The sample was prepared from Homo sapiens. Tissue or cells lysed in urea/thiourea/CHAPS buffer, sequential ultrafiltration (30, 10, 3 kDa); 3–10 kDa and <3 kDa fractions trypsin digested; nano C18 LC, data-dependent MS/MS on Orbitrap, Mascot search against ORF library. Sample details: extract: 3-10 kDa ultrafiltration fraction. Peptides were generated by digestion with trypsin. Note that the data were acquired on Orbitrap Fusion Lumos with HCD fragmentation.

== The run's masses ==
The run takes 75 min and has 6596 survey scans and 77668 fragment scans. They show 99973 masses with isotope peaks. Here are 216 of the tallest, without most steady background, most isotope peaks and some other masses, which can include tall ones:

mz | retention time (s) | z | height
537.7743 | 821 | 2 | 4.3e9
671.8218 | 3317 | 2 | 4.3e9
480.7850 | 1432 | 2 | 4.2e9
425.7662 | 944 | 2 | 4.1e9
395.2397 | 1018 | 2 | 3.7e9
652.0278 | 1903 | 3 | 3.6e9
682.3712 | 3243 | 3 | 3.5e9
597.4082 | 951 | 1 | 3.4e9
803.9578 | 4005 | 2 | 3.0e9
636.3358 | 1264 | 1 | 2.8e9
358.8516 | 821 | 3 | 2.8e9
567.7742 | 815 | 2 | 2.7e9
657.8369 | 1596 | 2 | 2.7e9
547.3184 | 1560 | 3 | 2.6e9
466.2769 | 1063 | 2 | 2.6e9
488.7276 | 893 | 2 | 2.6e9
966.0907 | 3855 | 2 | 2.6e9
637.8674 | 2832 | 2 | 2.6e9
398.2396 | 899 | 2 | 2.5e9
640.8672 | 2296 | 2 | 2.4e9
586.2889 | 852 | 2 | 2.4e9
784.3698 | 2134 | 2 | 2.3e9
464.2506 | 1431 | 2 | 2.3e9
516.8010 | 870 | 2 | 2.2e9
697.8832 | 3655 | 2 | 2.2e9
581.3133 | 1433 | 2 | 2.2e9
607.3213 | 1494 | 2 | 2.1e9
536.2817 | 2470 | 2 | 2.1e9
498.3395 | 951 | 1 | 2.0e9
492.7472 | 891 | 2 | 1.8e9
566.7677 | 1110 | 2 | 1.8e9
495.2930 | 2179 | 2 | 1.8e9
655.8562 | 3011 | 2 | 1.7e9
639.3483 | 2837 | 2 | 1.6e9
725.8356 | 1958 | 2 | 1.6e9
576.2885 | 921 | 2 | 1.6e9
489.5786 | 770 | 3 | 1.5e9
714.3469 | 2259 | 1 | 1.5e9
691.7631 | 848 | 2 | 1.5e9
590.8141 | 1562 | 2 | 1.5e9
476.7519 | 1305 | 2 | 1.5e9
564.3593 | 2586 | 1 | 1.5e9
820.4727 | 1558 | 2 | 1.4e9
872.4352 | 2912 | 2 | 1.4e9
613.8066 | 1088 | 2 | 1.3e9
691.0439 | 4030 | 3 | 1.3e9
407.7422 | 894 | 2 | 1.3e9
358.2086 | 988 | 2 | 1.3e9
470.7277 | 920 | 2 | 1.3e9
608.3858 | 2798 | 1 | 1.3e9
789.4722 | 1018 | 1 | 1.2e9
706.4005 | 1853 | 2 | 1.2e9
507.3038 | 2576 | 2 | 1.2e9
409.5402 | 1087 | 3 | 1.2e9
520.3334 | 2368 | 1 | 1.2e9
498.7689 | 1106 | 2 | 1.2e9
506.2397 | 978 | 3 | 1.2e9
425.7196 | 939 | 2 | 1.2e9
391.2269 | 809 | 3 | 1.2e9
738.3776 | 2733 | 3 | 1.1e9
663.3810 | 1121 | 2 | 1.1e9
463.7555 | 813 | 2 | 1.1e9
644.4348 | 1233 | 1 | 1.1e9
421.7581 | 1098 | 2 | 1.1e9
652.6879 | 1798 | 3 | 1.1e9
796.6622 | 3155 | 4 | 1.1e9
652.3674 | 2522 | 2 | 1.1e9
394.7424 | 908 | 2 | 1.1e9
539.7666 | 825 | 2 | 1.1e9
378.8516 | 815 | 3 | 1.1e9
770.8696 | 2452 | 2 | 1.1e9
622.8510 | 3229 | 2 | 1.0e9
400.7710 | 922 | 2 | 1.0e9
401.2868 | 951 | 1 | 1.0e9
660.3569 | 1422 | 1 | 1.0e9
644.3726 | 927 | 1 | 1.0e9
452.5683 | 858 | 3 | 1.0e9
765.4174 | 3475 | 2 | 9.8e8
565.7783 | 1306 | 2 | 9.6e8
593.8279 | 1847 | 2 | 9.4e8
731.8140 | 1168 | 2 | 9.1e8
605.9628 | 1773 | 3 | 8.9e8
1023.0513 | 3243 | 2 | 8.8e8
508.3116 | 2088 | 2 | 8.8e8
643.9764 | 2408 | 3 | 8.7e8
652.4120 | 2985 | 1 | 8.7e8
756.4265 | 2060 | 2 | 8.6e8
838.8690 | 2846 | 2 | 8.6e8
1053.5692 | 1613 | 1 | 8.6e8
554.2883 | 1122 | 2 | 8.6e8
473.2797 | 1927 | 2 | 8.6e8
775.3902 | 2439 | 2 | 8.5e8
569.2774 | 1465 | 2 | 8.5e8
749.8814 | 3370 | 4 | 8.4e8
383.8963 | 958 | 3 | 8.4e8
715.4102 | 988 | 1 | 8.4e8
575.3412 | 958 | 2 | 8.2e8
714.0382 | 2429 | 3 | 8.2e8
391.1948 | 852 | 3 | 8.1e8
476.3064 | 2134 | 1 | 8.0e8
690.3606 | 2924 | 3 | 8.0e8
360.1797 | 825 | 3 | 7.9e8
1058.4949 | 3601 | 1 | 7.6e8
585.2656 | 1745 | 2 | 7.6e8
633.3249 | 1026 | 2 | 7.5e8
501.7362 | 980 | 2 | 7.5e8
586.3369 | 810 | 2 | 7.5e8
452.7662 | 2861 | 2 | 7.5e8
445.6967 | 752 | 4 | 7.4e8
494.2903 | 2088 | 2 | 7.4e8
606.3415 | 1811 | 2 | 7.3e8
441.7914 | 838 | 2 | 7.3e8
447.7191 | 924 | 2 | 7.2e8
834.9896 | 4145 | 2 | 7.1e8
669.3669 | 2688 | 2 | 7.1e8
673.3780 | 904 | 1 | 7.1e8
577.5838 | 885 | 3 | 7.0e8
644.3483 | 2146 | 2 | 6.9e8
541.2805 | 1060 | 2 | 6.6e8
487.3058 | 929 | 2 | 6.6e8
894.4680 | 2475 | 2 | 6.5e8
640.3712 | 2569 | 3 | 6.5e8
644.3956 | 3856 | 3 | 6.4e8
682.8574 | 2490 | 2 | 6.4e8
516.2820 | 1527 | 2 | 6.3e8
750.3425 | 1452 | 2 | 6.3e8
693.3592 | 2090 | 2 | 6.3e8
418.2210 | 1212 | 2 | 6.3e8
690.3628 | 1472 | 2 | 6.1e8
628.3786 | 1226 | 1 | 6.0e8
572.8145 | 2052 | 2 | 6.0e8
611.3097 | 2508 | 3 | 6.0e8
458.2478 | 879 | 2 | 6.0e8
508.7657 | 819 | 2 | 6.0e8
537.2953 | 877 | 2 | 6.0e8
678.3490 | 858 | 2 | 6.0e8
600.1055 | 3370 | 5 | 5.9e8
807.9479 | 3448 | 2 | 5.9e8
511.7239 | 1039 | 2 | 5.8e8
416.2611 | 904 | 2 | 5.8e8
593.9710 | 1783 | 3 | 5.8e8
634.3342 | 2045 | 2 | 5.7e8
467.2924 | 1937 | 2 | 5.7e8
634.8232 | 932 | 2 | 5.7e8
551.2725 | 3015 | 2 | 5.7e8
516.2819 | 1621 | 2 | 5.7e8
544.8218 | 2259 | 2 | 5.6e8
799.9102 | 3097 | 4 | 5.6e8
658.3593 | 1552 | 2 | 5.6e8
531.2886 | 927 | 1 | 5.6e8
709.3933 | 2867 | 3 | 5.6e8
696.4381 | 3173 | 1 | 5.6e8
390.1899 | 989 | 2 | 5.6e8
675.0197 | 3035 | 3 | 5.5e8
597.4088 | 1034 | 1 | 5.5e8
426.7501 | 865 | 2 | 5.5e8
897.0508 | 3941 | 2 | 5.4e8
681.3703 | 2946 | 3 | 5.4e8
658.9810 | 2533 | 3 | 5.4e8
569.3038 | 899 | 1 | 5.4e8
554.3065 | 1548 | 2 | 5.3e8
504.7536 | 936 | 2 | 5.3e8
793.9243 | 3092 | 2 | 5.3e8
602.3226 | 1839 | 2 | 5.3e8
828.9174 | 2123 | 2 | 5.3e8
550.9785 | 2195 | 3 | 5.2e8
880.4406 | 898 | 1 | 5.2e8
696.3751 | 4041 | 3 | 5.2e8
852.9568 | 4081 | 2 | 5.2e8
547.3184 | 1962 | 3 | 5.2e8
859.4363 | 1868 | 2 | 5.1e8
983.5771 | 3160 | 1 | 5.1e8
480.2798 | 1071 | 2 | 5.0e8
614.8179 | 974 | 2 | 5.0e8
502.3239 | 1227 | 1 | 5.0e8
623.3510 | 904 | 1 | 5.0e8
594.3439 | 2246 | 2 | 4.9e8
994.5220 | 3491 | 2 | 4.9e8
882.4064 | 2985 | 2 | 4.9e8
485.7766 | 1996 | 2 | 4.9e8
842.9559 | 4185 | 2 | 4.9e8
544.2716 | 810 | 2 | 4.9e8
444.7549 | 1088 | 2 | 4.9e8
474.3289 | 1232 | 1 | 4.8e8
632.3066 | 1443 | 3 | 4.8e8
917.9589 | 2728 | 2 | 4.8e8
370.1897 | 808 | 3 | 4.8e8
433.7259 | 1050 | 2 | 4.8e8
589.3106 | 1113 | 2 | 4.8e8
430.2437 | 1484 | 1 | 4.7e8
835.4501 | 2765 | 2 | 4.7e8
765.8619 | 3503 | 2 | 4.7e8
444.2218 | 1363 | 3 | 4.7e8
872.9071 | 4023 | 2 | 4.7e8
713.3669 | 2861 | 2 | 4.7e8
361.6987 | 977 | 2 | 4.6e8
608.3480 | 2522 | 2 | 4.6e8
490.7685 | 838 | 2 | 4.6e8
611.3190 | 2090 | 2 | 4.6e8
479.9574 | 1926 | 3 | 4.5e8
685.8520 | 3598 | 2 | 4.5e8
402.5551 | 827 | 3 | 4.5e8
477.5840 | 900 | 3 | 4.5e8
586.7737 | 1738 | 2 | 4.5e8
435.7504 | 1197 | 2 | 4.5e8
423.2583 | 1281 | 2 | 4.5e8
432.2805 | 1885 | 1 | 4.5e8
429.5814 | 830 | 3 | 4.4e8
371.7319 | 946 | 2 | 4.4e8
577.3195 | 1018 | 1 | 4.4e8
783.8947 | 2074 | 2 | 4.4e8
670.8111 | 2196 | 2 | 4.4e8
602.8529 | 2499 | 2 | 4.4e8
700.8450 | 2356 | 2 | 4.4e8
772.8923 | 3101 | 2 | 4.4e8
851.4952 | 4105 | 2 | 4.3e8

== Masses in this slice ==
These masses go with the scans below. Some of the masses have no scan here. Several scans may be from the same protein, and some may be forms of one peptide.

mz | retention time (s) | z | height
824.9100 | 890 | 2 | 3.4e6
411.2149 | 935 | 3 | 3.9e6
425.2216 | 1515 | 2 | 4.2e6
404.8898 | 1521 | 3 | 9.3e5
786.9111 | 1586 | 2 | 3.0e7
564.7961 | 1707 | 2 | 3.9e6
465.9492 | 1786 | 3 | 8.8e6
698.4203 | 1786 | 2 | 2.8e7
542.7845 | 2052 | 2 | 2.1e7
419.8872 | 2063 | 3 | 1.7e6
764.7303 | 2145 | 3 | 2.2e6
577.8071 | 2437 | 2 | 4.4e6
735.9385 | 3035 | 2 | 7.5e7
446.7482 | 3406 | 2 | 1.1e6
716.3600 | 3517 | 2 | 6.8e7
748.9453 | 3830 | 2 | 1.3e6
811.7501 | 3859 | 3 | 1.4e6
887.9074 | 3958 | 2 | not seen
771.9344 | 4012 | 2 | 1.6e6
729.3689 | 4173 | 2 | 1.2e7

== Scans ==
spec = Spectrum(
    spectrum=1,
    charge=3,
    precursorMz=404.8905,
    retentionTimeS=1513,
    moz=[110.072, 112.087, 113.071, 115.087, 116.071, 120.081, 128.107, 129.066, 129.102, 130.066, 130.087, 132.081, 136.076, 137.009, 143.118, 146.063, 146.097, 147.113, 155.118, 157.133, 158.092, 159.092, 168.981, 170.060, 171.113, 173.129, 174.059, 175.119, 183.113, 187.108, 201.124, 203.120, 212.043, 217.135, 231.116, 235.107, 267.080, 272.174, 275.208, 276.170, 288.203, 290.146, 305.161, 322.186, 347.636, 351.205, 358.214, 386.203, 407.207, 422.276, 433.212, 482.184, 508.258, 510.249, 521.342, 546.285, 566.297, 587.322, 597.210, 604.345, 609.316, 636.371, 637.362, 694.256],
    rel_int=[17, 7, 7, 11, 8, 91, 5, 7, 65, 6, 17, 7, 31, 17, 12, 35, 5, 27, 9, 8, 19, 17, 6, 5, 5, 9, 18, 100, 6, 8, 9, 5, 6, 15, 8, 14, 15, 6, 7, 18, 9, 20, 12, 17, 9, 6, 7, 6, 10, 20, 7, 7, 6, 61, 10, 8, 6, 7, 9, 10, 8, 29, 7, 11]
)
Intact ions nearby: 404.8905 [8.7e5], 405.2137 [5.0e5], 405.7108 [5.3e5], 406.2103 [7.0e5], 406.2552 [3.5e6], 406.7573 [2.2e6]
Ions assigned: 175.12 y(1); 120.08 immonium F; 510.25 y(4); 136.08 immonium Y; 158.09 y(1)-NH3; 322.19 y(2); 305.16 y(5)²⁺; 604.35 b(5); 609.32 y(5); 112.09 immonium R-NH3; 587.32 b(5)-NH3
Call: KYLQAVGMFR
Confidence: highly likely
From: Cytoplasmic aconitate hydratase (ACO1, P21399)

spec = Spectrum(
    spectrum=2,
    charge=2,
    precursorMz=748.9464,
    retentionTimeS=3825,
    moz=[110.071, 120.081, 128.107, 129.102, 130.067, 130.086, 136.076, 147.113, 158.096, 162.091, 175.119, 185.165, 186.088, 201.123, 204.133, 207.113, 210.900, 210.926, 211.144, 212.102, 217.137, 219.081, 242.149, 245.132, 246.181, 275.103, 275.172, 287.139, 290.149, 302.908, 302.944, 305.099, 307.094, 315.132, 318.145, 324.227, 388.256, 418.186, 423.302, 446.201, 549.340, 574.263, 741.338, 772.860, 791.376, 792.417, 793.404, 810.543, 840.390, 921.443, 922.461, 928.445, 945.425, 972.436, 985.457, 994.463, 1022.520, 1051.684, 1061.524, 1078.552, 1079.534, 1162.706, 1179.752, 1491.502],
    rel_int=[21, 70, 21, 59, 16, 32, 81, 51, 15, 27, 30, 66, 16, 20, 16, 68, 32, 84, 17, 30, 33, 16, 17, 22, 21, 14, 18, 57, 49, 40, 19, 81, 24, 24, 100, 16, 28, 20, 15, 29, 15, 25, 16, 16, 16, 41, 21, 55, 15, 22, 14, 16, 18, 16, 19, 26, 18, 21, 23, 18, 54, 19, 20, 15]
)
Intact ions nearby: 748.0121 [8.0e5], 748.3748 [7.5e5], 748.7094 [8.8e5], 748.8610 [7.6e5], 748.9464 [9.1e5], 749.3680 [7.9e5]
Ions assigned: 318.15 b(2); 136.08 immonium Y; 129.10 y(1)-H2O; 810.54 y(8); 147.11 y(1); 290.15 a(2); 130.09 y(1)-NH3; 446.20 b(3); 388.26 y(4); 162.09 a(1); 574.26 b(5); 1051.68 y(11); 1179.75 y(12); 1162.71 y(12)-NH3; 275.17 y(3); 242.15 internal AGL; 324.23 internal LPL; 204.13 y(2)
Call: (+26.02)-YQQAGLPLIVLAGK
Confidence: highly likely
From: Cytoplasmic aconitate hydratase (ACO1, P21399)

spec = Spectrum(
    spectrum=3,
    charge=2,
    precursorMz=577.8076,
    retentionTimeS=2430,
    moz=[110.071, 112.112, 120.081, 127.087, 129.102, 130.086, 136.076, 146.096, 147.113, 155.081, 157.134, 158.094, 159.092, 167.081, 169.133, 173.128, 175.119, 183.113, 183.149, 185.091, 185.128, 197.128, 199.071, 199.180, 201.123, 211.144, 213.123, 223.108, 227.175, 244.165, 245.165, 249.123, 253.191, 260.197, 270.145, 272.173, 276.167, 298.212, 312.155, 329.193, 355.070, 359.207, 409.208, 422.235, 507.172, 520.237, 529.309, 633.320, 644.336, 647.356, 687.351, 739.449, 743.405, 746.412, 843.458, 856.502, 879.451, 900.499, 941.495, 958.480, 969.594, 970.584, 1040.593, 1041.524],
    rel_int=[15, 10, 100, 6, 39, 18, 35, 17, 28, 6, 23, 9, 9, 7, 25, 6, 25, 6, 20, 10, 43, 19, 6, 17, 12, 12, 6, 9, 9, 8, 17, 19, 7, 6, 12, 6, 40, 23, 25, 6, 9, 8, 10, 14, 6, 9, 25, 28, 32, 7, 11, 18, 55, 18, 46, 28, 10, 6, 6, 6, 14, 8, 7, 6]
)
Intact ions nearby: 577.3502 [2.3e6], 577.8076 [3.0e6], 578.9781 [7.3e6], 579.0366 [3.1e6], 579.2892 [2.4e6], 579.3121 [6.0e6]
Ions assigned: 843.46 y(7); 276.17 y(2); 633.32 y(5); 312.16 b(3); 169.13 a(2); 175.12 y(1); 197.13 b(2); 422.24 y(7)²⁺; 409.21 b(4); 879.45 b(8); 112.11 a(1); 158.09 y(1)-NH3; 520.24 y(4); 958.48 y(8)
Call: (+26.02)-IGDPLLEDTR
Confidence: more likely than not
From: 4-trimethylaminobutyraldehyde dehydrogenase (ALDH9A1, P49189), if the peptide is right

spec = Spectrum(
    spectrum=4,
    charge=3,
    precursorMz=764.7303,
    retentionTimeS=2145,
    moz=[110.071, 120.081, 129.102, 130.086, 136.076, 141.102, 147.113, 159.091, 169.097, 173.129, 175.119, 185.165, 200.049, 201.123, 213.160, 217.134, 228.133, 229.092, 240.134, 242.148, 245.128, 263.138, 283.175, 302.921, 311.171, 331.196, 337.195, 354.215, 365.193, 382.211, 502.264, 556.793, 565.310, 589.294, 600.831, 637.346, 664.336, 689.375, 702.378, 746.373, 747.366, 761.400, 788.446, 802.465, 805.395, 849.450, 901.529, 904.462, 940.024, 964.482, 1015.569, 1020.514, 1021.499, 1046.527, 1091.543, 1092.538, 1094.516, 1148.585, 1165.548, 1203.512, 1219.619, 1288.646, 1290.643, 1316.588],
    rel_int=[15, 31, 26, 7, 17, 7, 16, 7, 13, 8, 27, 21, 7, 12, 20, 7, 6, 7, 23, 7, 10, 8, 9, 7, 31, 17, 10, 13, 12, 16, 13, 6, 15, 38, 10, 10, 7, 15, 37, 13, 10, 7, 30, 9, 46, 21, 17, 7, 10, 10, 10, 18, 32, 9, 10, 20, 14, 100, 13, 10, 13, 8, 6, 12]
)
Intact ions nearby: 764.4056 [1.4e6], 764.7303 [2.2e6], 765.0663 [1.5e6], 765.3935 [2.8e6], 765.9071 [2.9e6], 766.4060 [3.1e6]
Ions assigned: 589.29 y(5); 702.38 y(6); 1021.50 y(9); 120.08 immonium F; 788.45 b(8); 175.12 y(1); 849.45 y(7); 1092.54 y(10); 901.53 b(9); 110.07 immonium H; 689.38 b(7); 565.31 b(11)²⁺; 502.26 y(4); 365.19 b(4); 600.83 b(12)²⁺; 964.48 y(8); 1015.57 b(10); 228.13 b(3); 556.79 b(11)-NH3²⁺
Call: VAGHPNIVINNAAGN(+0.98)FISPTER
Confidence: almost certain
From: 2,4-dienoyl-CoA reductase [(3E)-enoyl-CoA-producing], mitochondrial (DECR1, Q16698)

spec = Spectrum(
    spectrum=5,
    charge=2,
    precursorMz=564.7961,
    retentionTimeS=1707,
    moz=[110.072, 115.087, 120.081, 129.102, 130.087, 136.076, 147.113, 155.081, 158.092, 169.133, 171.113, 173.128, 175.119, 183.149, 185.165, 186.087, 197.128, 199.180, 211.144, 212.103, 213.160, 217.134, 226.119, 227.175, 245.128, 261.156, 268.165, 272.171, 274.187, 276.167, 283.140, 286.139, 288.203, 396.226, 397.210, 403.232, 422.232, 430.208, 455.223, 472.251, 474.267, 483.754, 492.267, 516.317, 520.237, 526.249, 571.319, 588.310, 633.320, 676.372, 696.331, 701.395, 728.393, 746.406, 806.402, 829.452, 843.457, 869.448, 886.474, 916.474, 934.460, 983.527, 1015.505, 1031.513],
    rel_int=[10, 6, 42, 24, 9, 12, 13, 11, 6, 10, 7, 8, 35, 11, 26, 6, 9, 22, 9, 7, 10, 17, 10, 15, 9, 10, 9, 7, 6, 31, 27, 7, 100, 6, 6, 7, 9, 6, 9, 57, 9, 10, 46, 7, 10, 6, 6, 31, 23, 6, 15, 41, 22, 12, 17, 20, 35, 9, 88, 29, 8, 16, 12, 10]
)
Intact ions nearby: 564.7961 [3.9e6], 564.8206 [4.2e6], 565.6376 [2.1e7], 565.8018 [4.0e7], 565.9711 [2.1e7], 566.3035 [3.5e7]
Ions assigned: 843.46 y(7); 175.12 y(1); 276.17 y(2); 633.32 y(5); 728.39 y(6)-H2O; 746.41 y(6); 1015.51 y(9); 520.24 y(4); 422.23 y(7)²⁺; 171.11 b(2); 286.14 b(3); 158.09 y(1)-NH3
Call: IGDPLLEDTR
Confidence: almost certain
From: 4-trimethylaminobutyraldehyde dehydrogenase (ALDH9A1, P49189)

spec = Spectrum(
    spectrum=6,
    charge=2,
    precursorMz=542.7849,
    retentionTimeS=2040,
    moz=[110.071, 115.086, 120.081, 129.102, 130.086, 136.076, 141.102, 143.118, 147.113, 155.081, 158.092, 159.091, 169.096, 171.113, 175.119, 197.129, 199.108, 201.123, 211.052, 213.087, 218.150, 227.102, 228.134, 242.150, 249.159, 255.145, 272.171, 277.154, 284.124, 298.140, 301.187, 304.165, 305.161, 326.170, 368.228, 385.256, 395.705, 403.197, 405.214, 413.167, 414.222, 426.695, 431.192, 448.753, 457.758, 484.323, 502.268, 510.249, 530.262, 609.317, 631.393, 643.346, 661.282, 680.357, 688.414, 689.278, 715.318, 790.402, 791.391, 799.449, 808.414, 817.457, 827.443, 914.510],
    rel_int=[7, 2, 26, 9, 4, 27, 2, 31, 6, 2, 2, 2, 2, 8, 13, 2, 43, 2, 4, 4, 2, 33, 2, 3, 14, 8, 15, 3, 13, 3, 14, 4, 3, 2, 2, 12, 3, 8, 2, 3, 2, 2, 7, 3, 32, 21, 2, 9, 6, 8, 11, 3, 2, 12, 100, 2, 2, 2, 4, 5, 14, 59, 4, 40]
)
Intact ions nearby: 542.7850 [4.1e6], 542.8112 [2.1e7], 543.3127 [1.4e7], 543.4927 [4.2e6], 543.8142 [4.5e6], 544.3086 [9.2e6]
Relative to scan 1, this peptide measures about 128.09 Da lighter. Recurring here: scan 1's y(1), y(4), y(5) and y(5)²⁺.
Ions assigned: 136.08 immonium Y; 120.08 immonium F; 808.41 y(7); 249.16 a(2); 175.12 y(1); 680.36 y(6); 510.25 y(4); 609.32 y(5); 791.39 y(7)-NH3; 305.16 y(5)²⁺; 277.15 b(2); 405.21 b(3); 158.09 y(1)-NH3
Call: YLQAVGMFR
Confidence: almost certain
From: Cytoplasmic aconitate hydratase (ACO1, P21399)
Probable second peptide in the scan: AVPEGFVIPR/2 at m/z 542.81, with 171.11 b(2); 272.17 y(2); 385.26 y(3); 484.32 y(4); 631.39 y(5); 688.41 y(6); 817.46 y(7); 914.51 y(8)

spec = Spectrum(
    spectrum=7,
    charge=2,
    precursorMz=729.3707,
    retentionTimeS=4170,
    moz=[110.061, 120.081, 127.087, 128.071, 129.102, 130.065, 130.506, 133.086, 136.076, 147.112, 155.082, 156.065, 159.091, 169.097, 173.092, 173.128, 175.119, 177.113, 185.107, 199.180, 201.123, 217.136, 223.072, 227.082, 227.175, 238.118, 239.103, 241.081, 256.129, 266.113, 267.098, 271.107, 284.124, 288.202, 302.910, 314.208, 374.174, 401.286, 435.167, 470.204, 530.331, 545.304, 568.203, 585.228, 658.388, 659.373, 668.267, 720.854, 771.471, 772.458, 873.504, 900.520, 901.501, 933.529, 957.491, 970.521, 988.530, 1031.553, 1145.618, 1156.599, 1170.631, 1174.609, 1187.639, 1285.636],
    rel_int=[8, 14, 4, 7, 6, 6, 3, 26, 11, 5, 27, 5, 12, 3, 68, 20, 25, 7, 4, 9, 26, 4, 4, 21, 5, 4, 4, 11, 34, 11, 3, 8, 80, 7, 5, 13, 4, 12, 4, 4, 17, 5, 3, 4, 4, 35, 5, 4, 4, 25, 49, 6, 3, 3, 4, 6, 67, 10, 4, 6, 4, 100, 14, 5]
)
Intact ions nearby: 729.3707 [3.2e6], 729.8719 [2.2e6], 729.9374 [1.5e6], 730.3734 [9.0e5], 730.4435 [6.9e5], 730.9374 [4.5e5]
Ions assigned: 1174.61 y(9); 284.12 b(2); 988.53 y(8); 873.50 y(7); 659.37 y(5); 256.13 a(2); 175.12 y(1); 772.46 y(6); 530.33 y(4); 159.09 immonium W; 401.29 y(3); 266.11 b(2)-H2O; 199.18 internal LI-CO; 288.20 y(2); 128.07 a(1); 1156.60 y(9)-H2O; 970.52 y(8)-H2O; 227.18 internal LI; 668.27 b(5)-H2O; 156.07 b(1); 1285.64 y(10)-NH3; 585.23 b(4); 470.20 b(3); 720.85 precursor-NH3²⁺; 267.10 b(2)-NH3; 568.20 b(4)-NH3
Call: (+26.02)-EQWDTIEELIR
Confidence: highly likely
From: 2,4-dienoyl-CoA reductase [(3E)-enoyl-CoA-producing], mitochondrial (DECR1, Q16698)

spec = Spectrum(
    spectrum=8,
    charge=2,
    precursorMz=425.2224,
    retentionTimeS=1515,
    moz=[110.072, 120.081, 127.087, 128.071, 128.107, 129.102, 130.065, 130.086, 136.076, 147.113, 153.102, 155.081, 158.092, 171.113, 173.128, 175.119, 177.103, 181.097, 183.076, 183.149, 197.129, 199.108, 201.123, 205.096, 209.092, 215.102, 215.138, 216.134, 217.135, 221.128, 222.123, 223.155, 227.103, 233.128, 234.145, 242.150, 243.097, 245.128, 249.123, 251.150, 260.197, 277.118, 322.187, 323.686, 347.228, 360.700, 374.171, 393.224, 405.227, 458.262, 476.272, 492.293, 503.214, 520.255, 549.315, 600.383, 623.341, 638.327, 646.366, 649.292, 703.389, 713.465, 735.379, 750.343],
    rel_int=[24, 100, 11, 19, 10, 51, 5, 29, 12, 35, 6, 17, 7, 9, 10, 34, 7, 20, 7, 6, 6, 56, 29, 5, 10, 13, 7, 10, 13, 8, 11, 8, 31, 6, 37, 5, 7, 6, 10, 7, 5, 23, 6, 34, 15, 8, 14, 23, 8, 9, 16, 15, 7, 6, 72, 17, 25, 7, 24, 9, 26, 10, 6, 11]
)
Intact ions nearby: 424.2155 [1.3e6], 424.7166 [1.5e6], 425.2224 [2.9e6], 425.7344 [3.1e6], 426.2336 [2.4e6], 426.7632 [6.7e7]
Ions assigned: 120.08 immonium F; 199.11 a(2); 129.10 y(1)-H2O; 234.15 y(2); 147.11 y(1); 227.10 b(2); 130.09 y(1)-NH3; 623.34 y(5); 128.07 a(1); 476.27 y(4); 347.23 y(3); 374.17 b(3); 209.09 b(2)-H2O; 216.13 y(2)-H2O; 458.26 y(4)-H2O; 503.21 b(4)
Call: (+26.02)-EAFEISK
Confidence: highly likely
From: 14-3-3 protein zeta/delta (YWHAZ, P63104) (or a close relative)

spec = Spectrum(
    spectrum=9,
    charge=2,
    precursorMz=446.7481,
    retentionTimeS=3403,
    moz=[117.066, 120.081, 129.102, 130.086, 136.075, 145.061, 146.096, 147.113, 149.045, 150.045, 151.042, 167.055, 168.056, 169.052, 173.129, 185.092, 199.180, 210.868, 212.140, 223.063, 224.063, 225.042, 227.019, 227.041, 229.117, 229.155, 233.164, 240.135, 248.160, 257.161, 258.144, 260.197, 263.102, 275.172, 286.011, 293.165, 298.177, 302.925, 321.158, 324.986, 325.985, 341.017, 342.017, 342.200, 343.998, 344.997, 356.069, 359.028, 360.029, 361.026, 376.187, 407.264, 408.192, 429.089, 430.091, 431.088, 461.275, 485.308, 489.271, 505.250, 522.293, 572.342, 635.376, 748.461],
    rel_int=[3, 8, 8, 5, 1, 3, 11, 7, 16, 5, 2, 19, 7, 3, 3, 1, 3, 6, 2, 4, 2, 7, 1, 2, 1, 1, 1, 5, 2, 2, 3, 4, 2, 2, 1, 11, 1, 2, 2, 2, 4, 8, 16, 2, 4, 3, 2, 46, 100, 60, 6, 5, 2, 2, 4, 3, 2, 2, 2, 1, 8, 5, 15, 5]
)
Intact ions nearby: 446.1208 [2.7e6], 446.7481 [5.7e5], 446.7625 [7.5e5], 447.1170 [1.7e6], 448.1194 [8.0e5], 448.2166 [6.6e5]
Ions assigned: 293.17 a(2); 146.10 a(1); 129.10 y(1)-H2O; 120.08 immonium F; 147.11 y(1); 572.34 y(5); 130.09 y(1)-NH3; 258.14 y(2)-NH3; 408.19 b(3); 321.16 b(2); 257.16 y(2)-H2O; 485.31 y(4); 275.17 y(2); 505.25 b(4)
Call: (+26.02)-FFSPLQK
Confidence: about even
From: 2,4-dienoyl-CoA reductase [(3E)-enoyl-CoA-producing], mitochondrial (DECR1, Q16698), if the peptide is right

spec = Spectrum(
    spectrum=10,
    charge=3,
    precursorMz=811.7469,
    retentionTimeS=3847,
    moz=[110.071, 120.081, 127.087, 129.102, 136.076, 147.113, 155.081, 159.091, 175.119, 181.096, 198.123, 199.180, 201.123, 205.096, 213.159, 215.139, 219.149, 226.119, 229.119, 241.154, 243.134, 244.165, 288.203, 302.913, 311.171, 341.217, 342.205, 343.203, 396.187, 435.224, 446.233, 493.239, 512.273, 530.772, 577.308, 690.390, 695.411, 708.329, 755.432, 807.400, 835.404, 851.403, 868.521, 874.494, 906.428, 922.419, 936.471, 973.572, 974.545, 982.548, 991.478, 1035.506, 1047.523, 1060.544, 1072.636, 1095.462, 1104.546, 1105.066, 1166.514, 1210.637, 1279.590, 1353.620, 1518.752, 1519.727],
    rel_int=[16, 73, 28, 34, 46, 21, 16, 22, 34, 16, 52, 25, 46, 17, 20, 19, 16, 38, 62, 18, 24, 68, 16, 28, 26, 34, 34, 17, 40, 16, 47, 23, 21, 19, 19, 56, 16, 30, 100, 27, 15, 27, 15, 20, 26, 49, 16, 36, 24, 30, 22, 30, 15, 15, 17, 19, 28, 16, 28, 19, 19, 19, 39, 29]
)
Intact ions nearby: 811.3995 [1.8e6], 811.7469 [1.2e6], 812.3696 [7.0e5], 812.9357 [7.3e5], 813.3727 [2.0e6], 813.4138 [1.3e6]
Ions assigned: 120.08 immonium F; 690.39 internal PQTIHL; 198.12 a(2); 922.42 y(8); 446.23 y(4); 1518.75 y(14); 226.12 b(2); 175.12 y(1); 1035.51 y(9); 708.33 y(6); 127.09 a(1); 807.40 y(7); 577.31 internal PQTIH; 110.07 immonium H; 155.08 b(1); 1047.52 y(19)-NH3²⁺
Call: (+26.02)-QAPQTIHLPSGEILDVFDAAER
Confidence: about even
From: Cytoplasmic aconitate hydratase (ACO1, P21399), if the peptide is right

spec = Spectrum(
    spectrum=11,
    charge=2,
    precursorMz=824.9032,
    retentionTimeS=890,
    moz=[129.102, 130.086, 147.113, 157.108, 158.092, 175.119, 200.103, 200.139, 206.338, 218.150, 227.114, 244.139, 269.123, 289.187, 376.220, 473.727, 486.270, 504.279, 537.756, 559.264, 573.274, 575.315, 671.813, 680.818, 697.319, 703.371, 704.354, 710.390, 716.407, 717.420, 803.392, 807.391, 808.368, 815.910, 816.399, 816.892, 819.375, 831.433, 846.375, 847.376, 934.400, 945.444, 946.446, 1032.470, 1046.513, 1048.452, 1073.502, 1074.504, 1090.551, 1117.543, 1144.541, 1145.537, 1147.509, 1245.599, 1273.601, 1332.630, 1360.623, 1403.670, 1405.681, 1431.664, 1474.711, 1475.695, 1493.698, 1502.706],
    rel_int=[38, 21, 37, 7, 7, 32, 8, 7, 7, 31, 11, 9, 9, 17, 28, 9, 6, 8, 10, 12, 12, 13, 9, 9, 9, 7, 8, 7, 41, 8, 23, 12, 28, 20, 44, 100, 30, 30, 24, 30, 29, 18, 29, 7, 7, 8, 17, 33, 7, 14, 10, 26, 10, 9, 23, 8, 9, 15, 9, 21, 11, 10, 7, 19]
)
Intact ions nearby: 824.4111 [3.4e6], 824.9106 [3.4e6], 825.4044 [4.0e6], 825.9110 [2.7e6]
Ions assigned: 816.40 precursor-NH3²⁺; 129.10 y(1)-H2O; 147.11 y(1); 1074.50 b(9); 218.15 y(2); 376.22 y(4); 1145.54 b(10); 846.38 b(7); 1273.60 b(11); 130.09 y(1)-NH3; 1431.66 b(13); 815.91 precursor-H2O²⁺; 1502.71 b(14); 945.44 b(8); 289.19 y(3); 1073.50 y(11)-NH3; 1403.67 a(13); 575.32 y(6); 573.27 b(10)²⁺; 559.26 b(4); 227.11 b(2)-NH3; 537.76 b(9)²⁺; 1360.62 b(12); 671.81 b(12)-H2O²⁺; 1405.68 y(13); 244.14 b(2); 680.82 b(12)²⁺; 1245.60 a(11); 704.35 y(7); 200.10 internal AQ; 504.28 y(5); 1332.63 a(12); 1090.55 y(11); 200.14 y(2)-H2O; 486.27 y(5)-H2O
Call: SRWETGEVQ(+0.98)AQSAAK
Confidence: highly likely
From: Lymphocyte-specific protein 1 (LSP1, P33241)

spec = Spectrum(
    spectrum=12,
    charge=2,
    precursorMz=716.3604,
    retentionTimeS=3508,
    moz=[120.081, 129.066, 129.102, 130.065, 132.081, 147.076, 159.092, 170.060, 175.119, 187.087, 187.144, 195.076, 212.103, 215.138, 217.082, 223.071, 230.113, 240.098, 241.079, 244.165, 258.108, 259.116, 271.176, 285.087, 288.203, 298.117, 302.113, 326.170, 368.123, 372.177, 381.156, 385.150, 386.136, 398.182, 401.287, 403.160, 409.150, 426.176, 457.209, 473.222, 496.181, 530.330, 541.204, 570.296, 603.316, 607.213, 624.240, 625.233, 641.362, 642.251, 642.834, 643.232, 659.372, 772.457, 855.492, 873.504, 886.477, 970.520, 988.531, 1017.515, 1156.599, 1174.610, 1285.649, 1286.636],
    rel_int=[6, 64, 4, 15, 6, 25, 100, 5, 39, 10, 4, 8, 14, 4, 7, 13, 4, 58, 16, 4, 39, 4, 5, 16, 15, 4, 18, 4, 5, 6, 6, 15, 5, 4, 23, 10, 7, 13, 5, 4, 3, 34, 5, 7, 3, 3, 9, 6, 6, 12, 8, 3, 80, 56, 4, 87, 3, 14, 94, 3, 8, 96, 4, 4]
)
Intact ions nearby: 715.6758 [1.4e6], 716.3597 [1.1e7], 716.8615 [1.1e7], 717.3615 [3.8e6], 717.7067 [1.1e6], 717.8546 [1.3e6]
Compared with scan 7, this peptide measures about 26.02 Da lighter. The peaks in common include scan 7's y(2), y(3), y(4), y(5), y(6), y(7), y(8) and y(9). Moved by the same mass: that scan's b(2) to 258.11.
Ions assigned: 159.09 immonium W; 1174.61 y(9); 988.53 y(8); 873.50 y(7); 659.37 y(5); 240.10 b(2)-H2O; 772.46 y(6); 258.11 b(2); 175.12 y(1); 530.33 y(4); 401.29 y(3); 302.11 internal WD; 241.08 b(2)-NH3; 385.15 internal WDT-H2O; 288.20 y(2); 970.52 y(8)-H2O; 426.18 b(3)-H2O; 642.25 b(5)-H2O; 403.16 internal WDT; 1156.60 y(9)-H2O; 642.83 y(10)-H2O²⁺; 217.08 internal DT; 641.36 y(5)-H2O; 372.18 internal IEE; 271.18 y(2)-NH3; 541.20 b(4)-H2O; 230.11 a(2); 855.49 y(7)-H2O; 1285.65 y(10)-NH3; 215.14 internal TI; 187.14 internal TI-CO; 473.22 internal TIEE; 643.23 b(5)-NH3
Call: EQWDTIEELIR
Confidence: almost certain
From: 2,4-dienoyl-CoA reductase [(3E)-enoyl-CoA-producing], mitochondrial (DECR1, Q16698)

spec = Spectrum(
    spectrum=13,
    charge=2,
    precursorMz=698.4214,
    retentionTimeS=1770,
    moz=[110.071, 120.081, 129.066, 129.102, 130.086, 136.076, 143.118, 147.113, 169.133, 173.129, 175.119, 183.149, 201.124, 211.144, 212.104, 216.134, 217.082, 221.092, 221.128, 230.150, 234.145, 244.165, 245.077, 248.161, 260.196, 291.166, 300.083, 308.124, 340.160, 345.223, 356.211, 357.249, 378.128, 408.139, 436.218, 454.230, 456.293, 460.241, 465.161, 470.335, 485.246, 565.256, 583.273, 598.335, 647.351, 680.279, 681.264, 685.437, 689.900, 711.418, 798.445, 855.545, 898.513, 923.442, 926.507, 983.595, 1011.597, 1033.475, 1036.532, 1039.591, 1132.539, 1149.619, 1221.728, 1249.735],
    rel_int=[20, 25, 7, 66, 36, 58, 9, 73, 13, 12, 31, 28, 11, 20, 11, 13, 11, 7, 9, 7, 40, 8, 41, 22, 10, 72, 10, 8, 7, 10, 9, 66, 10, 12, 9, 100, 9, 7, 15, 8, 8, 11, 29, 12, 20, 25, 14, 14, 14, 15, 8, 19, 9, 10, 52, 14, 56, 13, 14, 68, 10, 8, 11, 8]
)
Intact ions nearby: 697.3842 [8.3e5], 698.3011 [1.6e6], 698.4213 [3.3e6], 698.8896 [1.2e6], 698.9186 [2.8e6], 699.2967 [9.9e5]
Ions assigned: 147.11 y(1); 1039.59 b(9); 357.25 y(3); 129.10 y(1)-H2O; 1011.60 a(9); 926.51 b(8); 130.09 y(1)-NH3; 711.42 b(6); 685.44 y(6); 689.90 precursor-NH3²⁺; 598.34 b(5); 1221.73 y(11)-H2O; 260.20 y(2); 456.29 y(8)²⁺; 356.21 b(6)²⁺; 898.51 a(8); 485.25 b(4); 798.45 b(7); 1249.74 b(11); 470.34 y(4)
Call: RAQEILSQLPIK
Confidence: almost certain
From: Glutaredoxin-1 (GLRX, P35754)

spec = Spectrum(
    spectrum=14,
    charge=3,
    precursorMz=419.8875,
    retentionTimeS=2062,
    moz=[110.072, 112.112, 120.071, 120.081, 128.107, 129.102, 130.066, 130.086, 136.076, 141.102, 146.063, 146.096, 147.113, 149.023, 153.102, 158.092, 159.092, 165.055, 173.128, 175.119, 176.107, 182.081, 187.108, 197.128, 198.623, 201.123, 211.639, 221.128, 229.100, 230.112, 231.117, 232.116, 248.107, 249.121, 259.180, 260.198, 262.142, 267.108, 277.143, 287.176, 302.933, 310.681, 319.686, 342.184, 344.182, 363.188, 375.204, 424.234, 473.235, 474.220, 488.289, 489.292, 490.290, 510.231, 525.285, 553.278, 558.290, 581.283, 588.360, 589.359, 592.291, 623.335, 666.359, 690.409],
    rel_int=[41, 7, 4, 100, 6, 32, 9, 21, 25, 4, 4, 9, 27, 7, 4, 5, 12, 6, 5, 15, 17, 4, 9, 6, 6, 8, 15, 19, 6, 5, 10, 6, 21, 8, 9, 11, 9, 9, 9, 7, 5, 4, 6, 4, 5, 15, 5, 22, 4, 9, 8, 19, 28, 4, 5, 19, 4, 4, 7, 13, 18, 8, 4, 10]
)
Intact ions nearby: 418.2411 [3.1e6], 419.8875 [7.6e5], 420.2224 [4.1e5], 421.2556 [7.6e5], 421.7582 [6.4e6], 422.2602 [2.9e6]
Ions assigned: 120.08 immonium F; 110.07 immonium H; 129.10 y(1)-H2O; 147.11 y(1); 424.23 b(3); 130.09 y(1)-NH3; 553.28 b(4); 592.29 y(5); 363.19 y(3); 259.18 a(2); 267.11 internal HE; 474.22 y(4)-NH3; 277.14 b(4)²⁺; 262.14 y(2); 112.11 a(1); 287.18 b(2); 230.11 internal TQ; 375.20 b(6)-H2O²⁺; 344.18 internal ELT; 525.29 a(4); 473.24 y(4)-H2O; 666.36 b(5)
Call: (+26.02)-IFHELTQTDK
Confidence: highly likely
From: C-1-tetrahydrofolate synthase, cytoplasmic (MTHFD1, P11586)

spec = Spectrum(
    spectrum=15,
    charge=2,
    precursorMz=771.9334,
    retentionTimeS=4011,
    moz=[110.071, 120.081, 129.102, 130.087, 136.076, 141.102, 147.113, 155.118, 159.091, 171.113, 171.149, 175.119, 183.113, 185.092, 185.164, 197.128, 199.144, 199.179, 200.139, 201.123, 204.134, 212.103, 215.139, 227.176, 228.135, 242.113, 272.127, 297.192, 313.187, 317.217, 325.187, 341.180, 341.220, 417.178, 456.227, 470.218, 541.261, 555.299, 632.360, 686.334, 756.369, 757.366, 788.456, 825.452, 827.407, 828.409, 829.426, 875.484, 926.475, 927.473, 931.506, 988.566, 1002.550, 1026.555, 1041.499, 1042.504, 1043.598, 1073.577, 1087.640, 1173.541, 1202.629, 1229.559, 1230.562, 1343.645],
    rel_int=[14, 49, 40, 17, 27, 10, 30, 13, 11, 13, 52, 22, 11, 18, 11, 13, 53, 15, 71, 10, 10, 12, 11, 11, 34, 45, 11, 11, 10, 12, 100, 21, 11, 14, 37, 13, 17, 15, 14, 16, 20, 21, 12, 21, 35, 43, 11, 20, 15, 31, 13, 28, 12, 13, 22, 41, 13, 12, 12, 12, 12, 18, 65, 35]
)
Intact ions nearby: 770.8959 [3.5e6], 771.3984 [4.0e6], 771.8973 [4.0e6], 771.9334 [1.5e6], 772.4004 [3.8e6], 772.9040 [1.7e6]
Ions assigned: 325.19 b(3); 129.10 y(1)-H2O; 456.23 b(4); 147.11 y(1); 988.57 y(10); 875.48 y(9); 130.09 y(1)-NH3; 555.30 b(5); 632.36 y(6); 197.13 b(2); 788.46 y(8); 317.22 y(3); 1087.64 y(11); 297.19 a(3); 204.13 y(2)
Call: (+26.02)-LGQMVLSGVDTVLGK
Confidence: highly likely
From: Perilipin-3 (PLIN3, O60664)

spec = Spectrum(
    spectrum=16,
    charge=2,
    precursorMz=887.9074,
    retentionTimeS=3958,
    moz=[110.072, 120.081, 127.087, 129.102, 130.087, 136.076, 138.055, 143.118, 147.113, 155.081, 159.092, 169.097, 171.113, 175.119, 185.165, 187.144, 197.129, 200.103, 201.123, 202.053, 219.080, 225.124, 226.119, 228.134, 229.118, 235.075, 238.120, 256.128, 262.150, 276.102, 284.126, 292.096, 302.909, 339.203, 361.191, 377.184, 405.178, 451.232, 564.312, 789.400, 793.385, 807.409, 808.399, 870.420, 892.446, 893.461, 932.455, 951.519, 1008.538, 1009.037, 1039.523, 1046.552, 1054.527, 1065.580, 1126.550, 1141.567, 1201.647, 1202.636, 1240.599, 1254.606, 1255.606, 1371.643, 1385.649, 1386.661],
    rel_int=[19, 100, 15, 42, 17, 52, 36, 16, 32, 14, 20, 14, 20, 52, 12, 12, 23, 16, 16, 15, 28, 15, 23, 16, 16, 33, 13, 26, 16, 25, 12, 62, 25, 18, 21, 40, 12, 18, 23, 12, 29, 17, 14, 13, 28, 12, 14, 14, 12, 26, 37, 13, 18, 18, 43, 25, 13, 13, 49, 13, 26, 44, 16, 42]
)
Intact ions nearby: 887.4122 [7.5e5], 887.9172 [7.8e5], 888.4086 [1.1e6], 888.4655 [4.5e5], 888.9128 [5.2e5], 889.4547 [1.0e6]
Ions assigned: -
Call: no confident match

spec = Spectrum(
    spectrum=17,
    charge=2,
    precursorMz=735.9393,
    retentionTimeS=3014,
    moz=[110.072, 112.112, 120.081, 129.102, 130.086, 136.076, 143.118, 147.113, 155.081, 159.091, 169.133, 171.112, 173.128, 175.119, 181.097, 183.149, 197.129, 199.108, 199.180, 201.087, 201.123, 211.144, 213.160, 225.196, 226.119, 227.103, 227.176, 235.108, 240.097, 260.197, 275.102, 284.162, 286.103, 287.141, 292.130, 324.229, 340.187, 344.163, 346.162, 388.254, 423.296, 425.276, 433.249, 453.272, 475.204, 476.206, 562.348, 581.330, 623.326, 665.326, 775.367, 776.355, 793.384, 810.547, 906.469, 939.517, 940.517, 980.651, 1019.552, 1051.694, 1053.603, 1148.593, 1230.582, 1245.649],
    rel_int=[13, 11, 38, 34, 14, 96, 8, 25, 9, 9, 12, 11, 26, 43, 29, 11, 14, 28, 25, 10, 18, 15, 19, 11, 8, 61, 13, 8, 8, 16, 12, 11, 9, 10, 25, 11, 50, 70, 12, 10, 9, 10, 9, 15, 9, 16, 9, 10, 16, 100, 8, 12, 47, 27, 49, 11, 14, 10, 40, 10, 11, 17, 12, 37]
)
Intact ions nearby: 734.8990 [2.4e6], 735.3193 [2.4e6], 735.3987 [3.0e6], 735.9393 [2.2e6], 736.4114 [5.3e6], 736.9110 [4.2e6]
Relative to scan 2, this peptide measures about 26.01 Da lighter. The peaks in common include that scan's y(1), y(4), y(8) and y(11). Moved by the same mass: that scan's b(2) to 292.13.
Ions assigned: 136.08 immonium Y; 129.10 y(1)-H2O; 810.55 y(8); 292.13 b(2); 147.11 y(1); 130.09 y(1)-NH3; 275.10 b(2)-NH3; 388.25 y(4); 980.65 y(10); 1051.69 y(11)
Call: YQQAGLPLIVLAGK
Confidence: highly likely
From: Cytoplasmic aconitate hydratase (ACO1, P21399)
Probable second peptide in the scan: LLPELLQPYTER/2 at m/z 736.41, with 175.12 y(1); 227.18 b(2); 324.23 b(3); 453.27 b(4); 665.33 y(5); 793.38 y(6); 906.47 y(7); 1019.55 y(8); 1148.59 y(9); 1245.65 y(10)

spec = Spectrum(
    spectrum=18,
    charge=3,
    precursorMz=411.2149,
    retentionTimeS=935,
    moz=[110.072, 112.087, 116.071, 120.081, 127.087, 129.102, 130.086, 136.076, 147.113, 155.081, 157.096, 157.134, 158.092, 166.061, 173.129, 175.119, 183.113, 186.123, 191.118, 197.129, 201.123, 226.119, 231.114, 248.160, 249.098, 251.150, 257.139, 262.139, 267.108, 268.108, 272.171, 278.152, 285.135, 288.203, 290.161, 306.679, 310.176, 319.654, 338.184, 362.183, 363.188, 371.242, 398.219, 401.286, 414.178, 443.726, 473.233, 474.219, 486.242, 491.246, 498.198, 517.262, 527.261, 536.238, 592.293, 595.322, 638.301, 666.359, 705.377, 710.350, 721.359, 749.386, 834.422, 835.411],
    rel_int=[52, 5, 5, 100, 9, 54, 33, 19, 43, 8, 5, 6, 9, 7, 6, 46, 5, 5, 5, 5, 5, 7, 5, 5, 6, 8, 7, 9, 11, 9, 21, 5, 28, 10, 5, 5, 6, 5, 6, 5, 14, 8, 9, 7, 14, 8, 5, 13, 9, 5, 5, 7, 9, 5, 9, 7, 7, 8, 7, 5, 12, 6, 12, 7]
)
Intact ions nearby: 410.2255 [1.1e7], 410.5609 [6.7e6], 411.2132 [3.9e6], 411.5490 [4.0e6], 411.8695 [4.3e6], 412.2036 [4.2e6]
Compared with scan 14, this peptide measures about 26.02 Da lighter. Shared peaks include that scan's y(1), y(2), y(3) and y(5). Shifted by that mass: that scan's b(3) to 398.22, b(4) to 527.26.
Ions assigned: 120.08 immonium F; 129.10 y(1)-H2O; 110.07 immonium H; 147.11 y(1); 130.09 y(1)-NH3; 285.14 internal FH; 414.18 internal FHE; 363.19 y(3); 474.22 y(4)-NH3; 834.42 y(7); 267.11 internal HE; 527.26 b(4); 262.14 y(2); 486.24 y(8)²⁺; 592.29 y(5); 398.22 b(3); 257.14 internal FH-CO; 705.38 y(6); 249.10 internal HE-H2O; 473.23 y(4)-H2O; 491.25 y(4)
Call: IFHELTQTDK
Confidence: almost certain
From: C-1-tetrahydrofolate synthase, cytoplasmic (MTHFD1, P11586)

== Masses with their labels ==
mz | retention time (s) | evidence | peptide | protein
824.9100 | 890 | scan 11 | SRWETGEVQ(+0.98)AQSAAK | LSP1
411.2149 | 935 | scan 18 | IFHELTQTDK | MTHFD1
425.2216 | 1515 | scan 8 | (+26.02)-EAFEISK | YWHAZ (or a close relative)
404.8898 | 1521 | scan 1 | KYLQAVGMFR | ACO1
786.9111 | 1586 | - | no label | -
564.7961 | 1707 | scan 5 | IGDPLLEDTR | ALDH9A1
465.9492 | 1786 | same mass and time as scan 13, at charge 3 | RAQEILSQLPIK | GLRX
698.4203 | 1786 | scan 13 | RAQEILSQLPIK | GLRX
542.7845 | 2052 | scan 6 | YLQAVGMFR | ACO1
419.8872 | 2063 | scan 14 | (+26.02)-IFHELTQTDK | MTHFD1
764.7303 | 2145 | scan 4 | VAGHPNIVINNAAGN(+0.98)FISPTER | DECR1
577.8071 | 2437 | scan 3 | (+26.02)-IGDPLLEDTR (uncertain) | ALDH9A1, if the peptide is right
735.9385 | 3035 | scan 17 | YQQAGLPLIVLAGK | ACO1
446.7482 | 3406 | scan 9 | (+26.02)-FFSPLQK (only a guess) | DECR1, if the peptide is right
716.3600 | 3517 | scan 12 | EQWDTIEELIR | DECR1
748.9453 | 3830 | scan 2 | (+26.02)-YQQAGLPLIVLAGK | ACO1
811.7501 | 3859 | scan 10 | (+26.02)-QAPQTIHLPSGEILDVFDAAER (only a guess) | ACO1, if the peptide is right
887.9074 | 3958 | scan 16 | no label | -
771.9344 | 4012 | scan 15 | (+26.02)-LGQMVLSGVDTVLGK | PLIN3
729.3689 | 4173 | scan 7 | (+26.02)-EQWDTIEELIR | DECR1

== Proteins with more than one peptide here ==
- Scans 1, 2, 6 and 17: 3 peptides of Cytoplasmic aconitate hydratase (ACO1, P21399). These scans cover residues 335-344 and 759-772 of its 889 residues. Scan 10 may belong here too.
- Scans 4, 7 and 12: 2 peptides of 2,4-dienoyl-CoA reductase [(3E)-enoyl-CoA-producing], mitochondrial (DECR1, Q16698). These scans cover residues 134-155 and 320-330 of its 335 residues. Scan 9 may belong here too.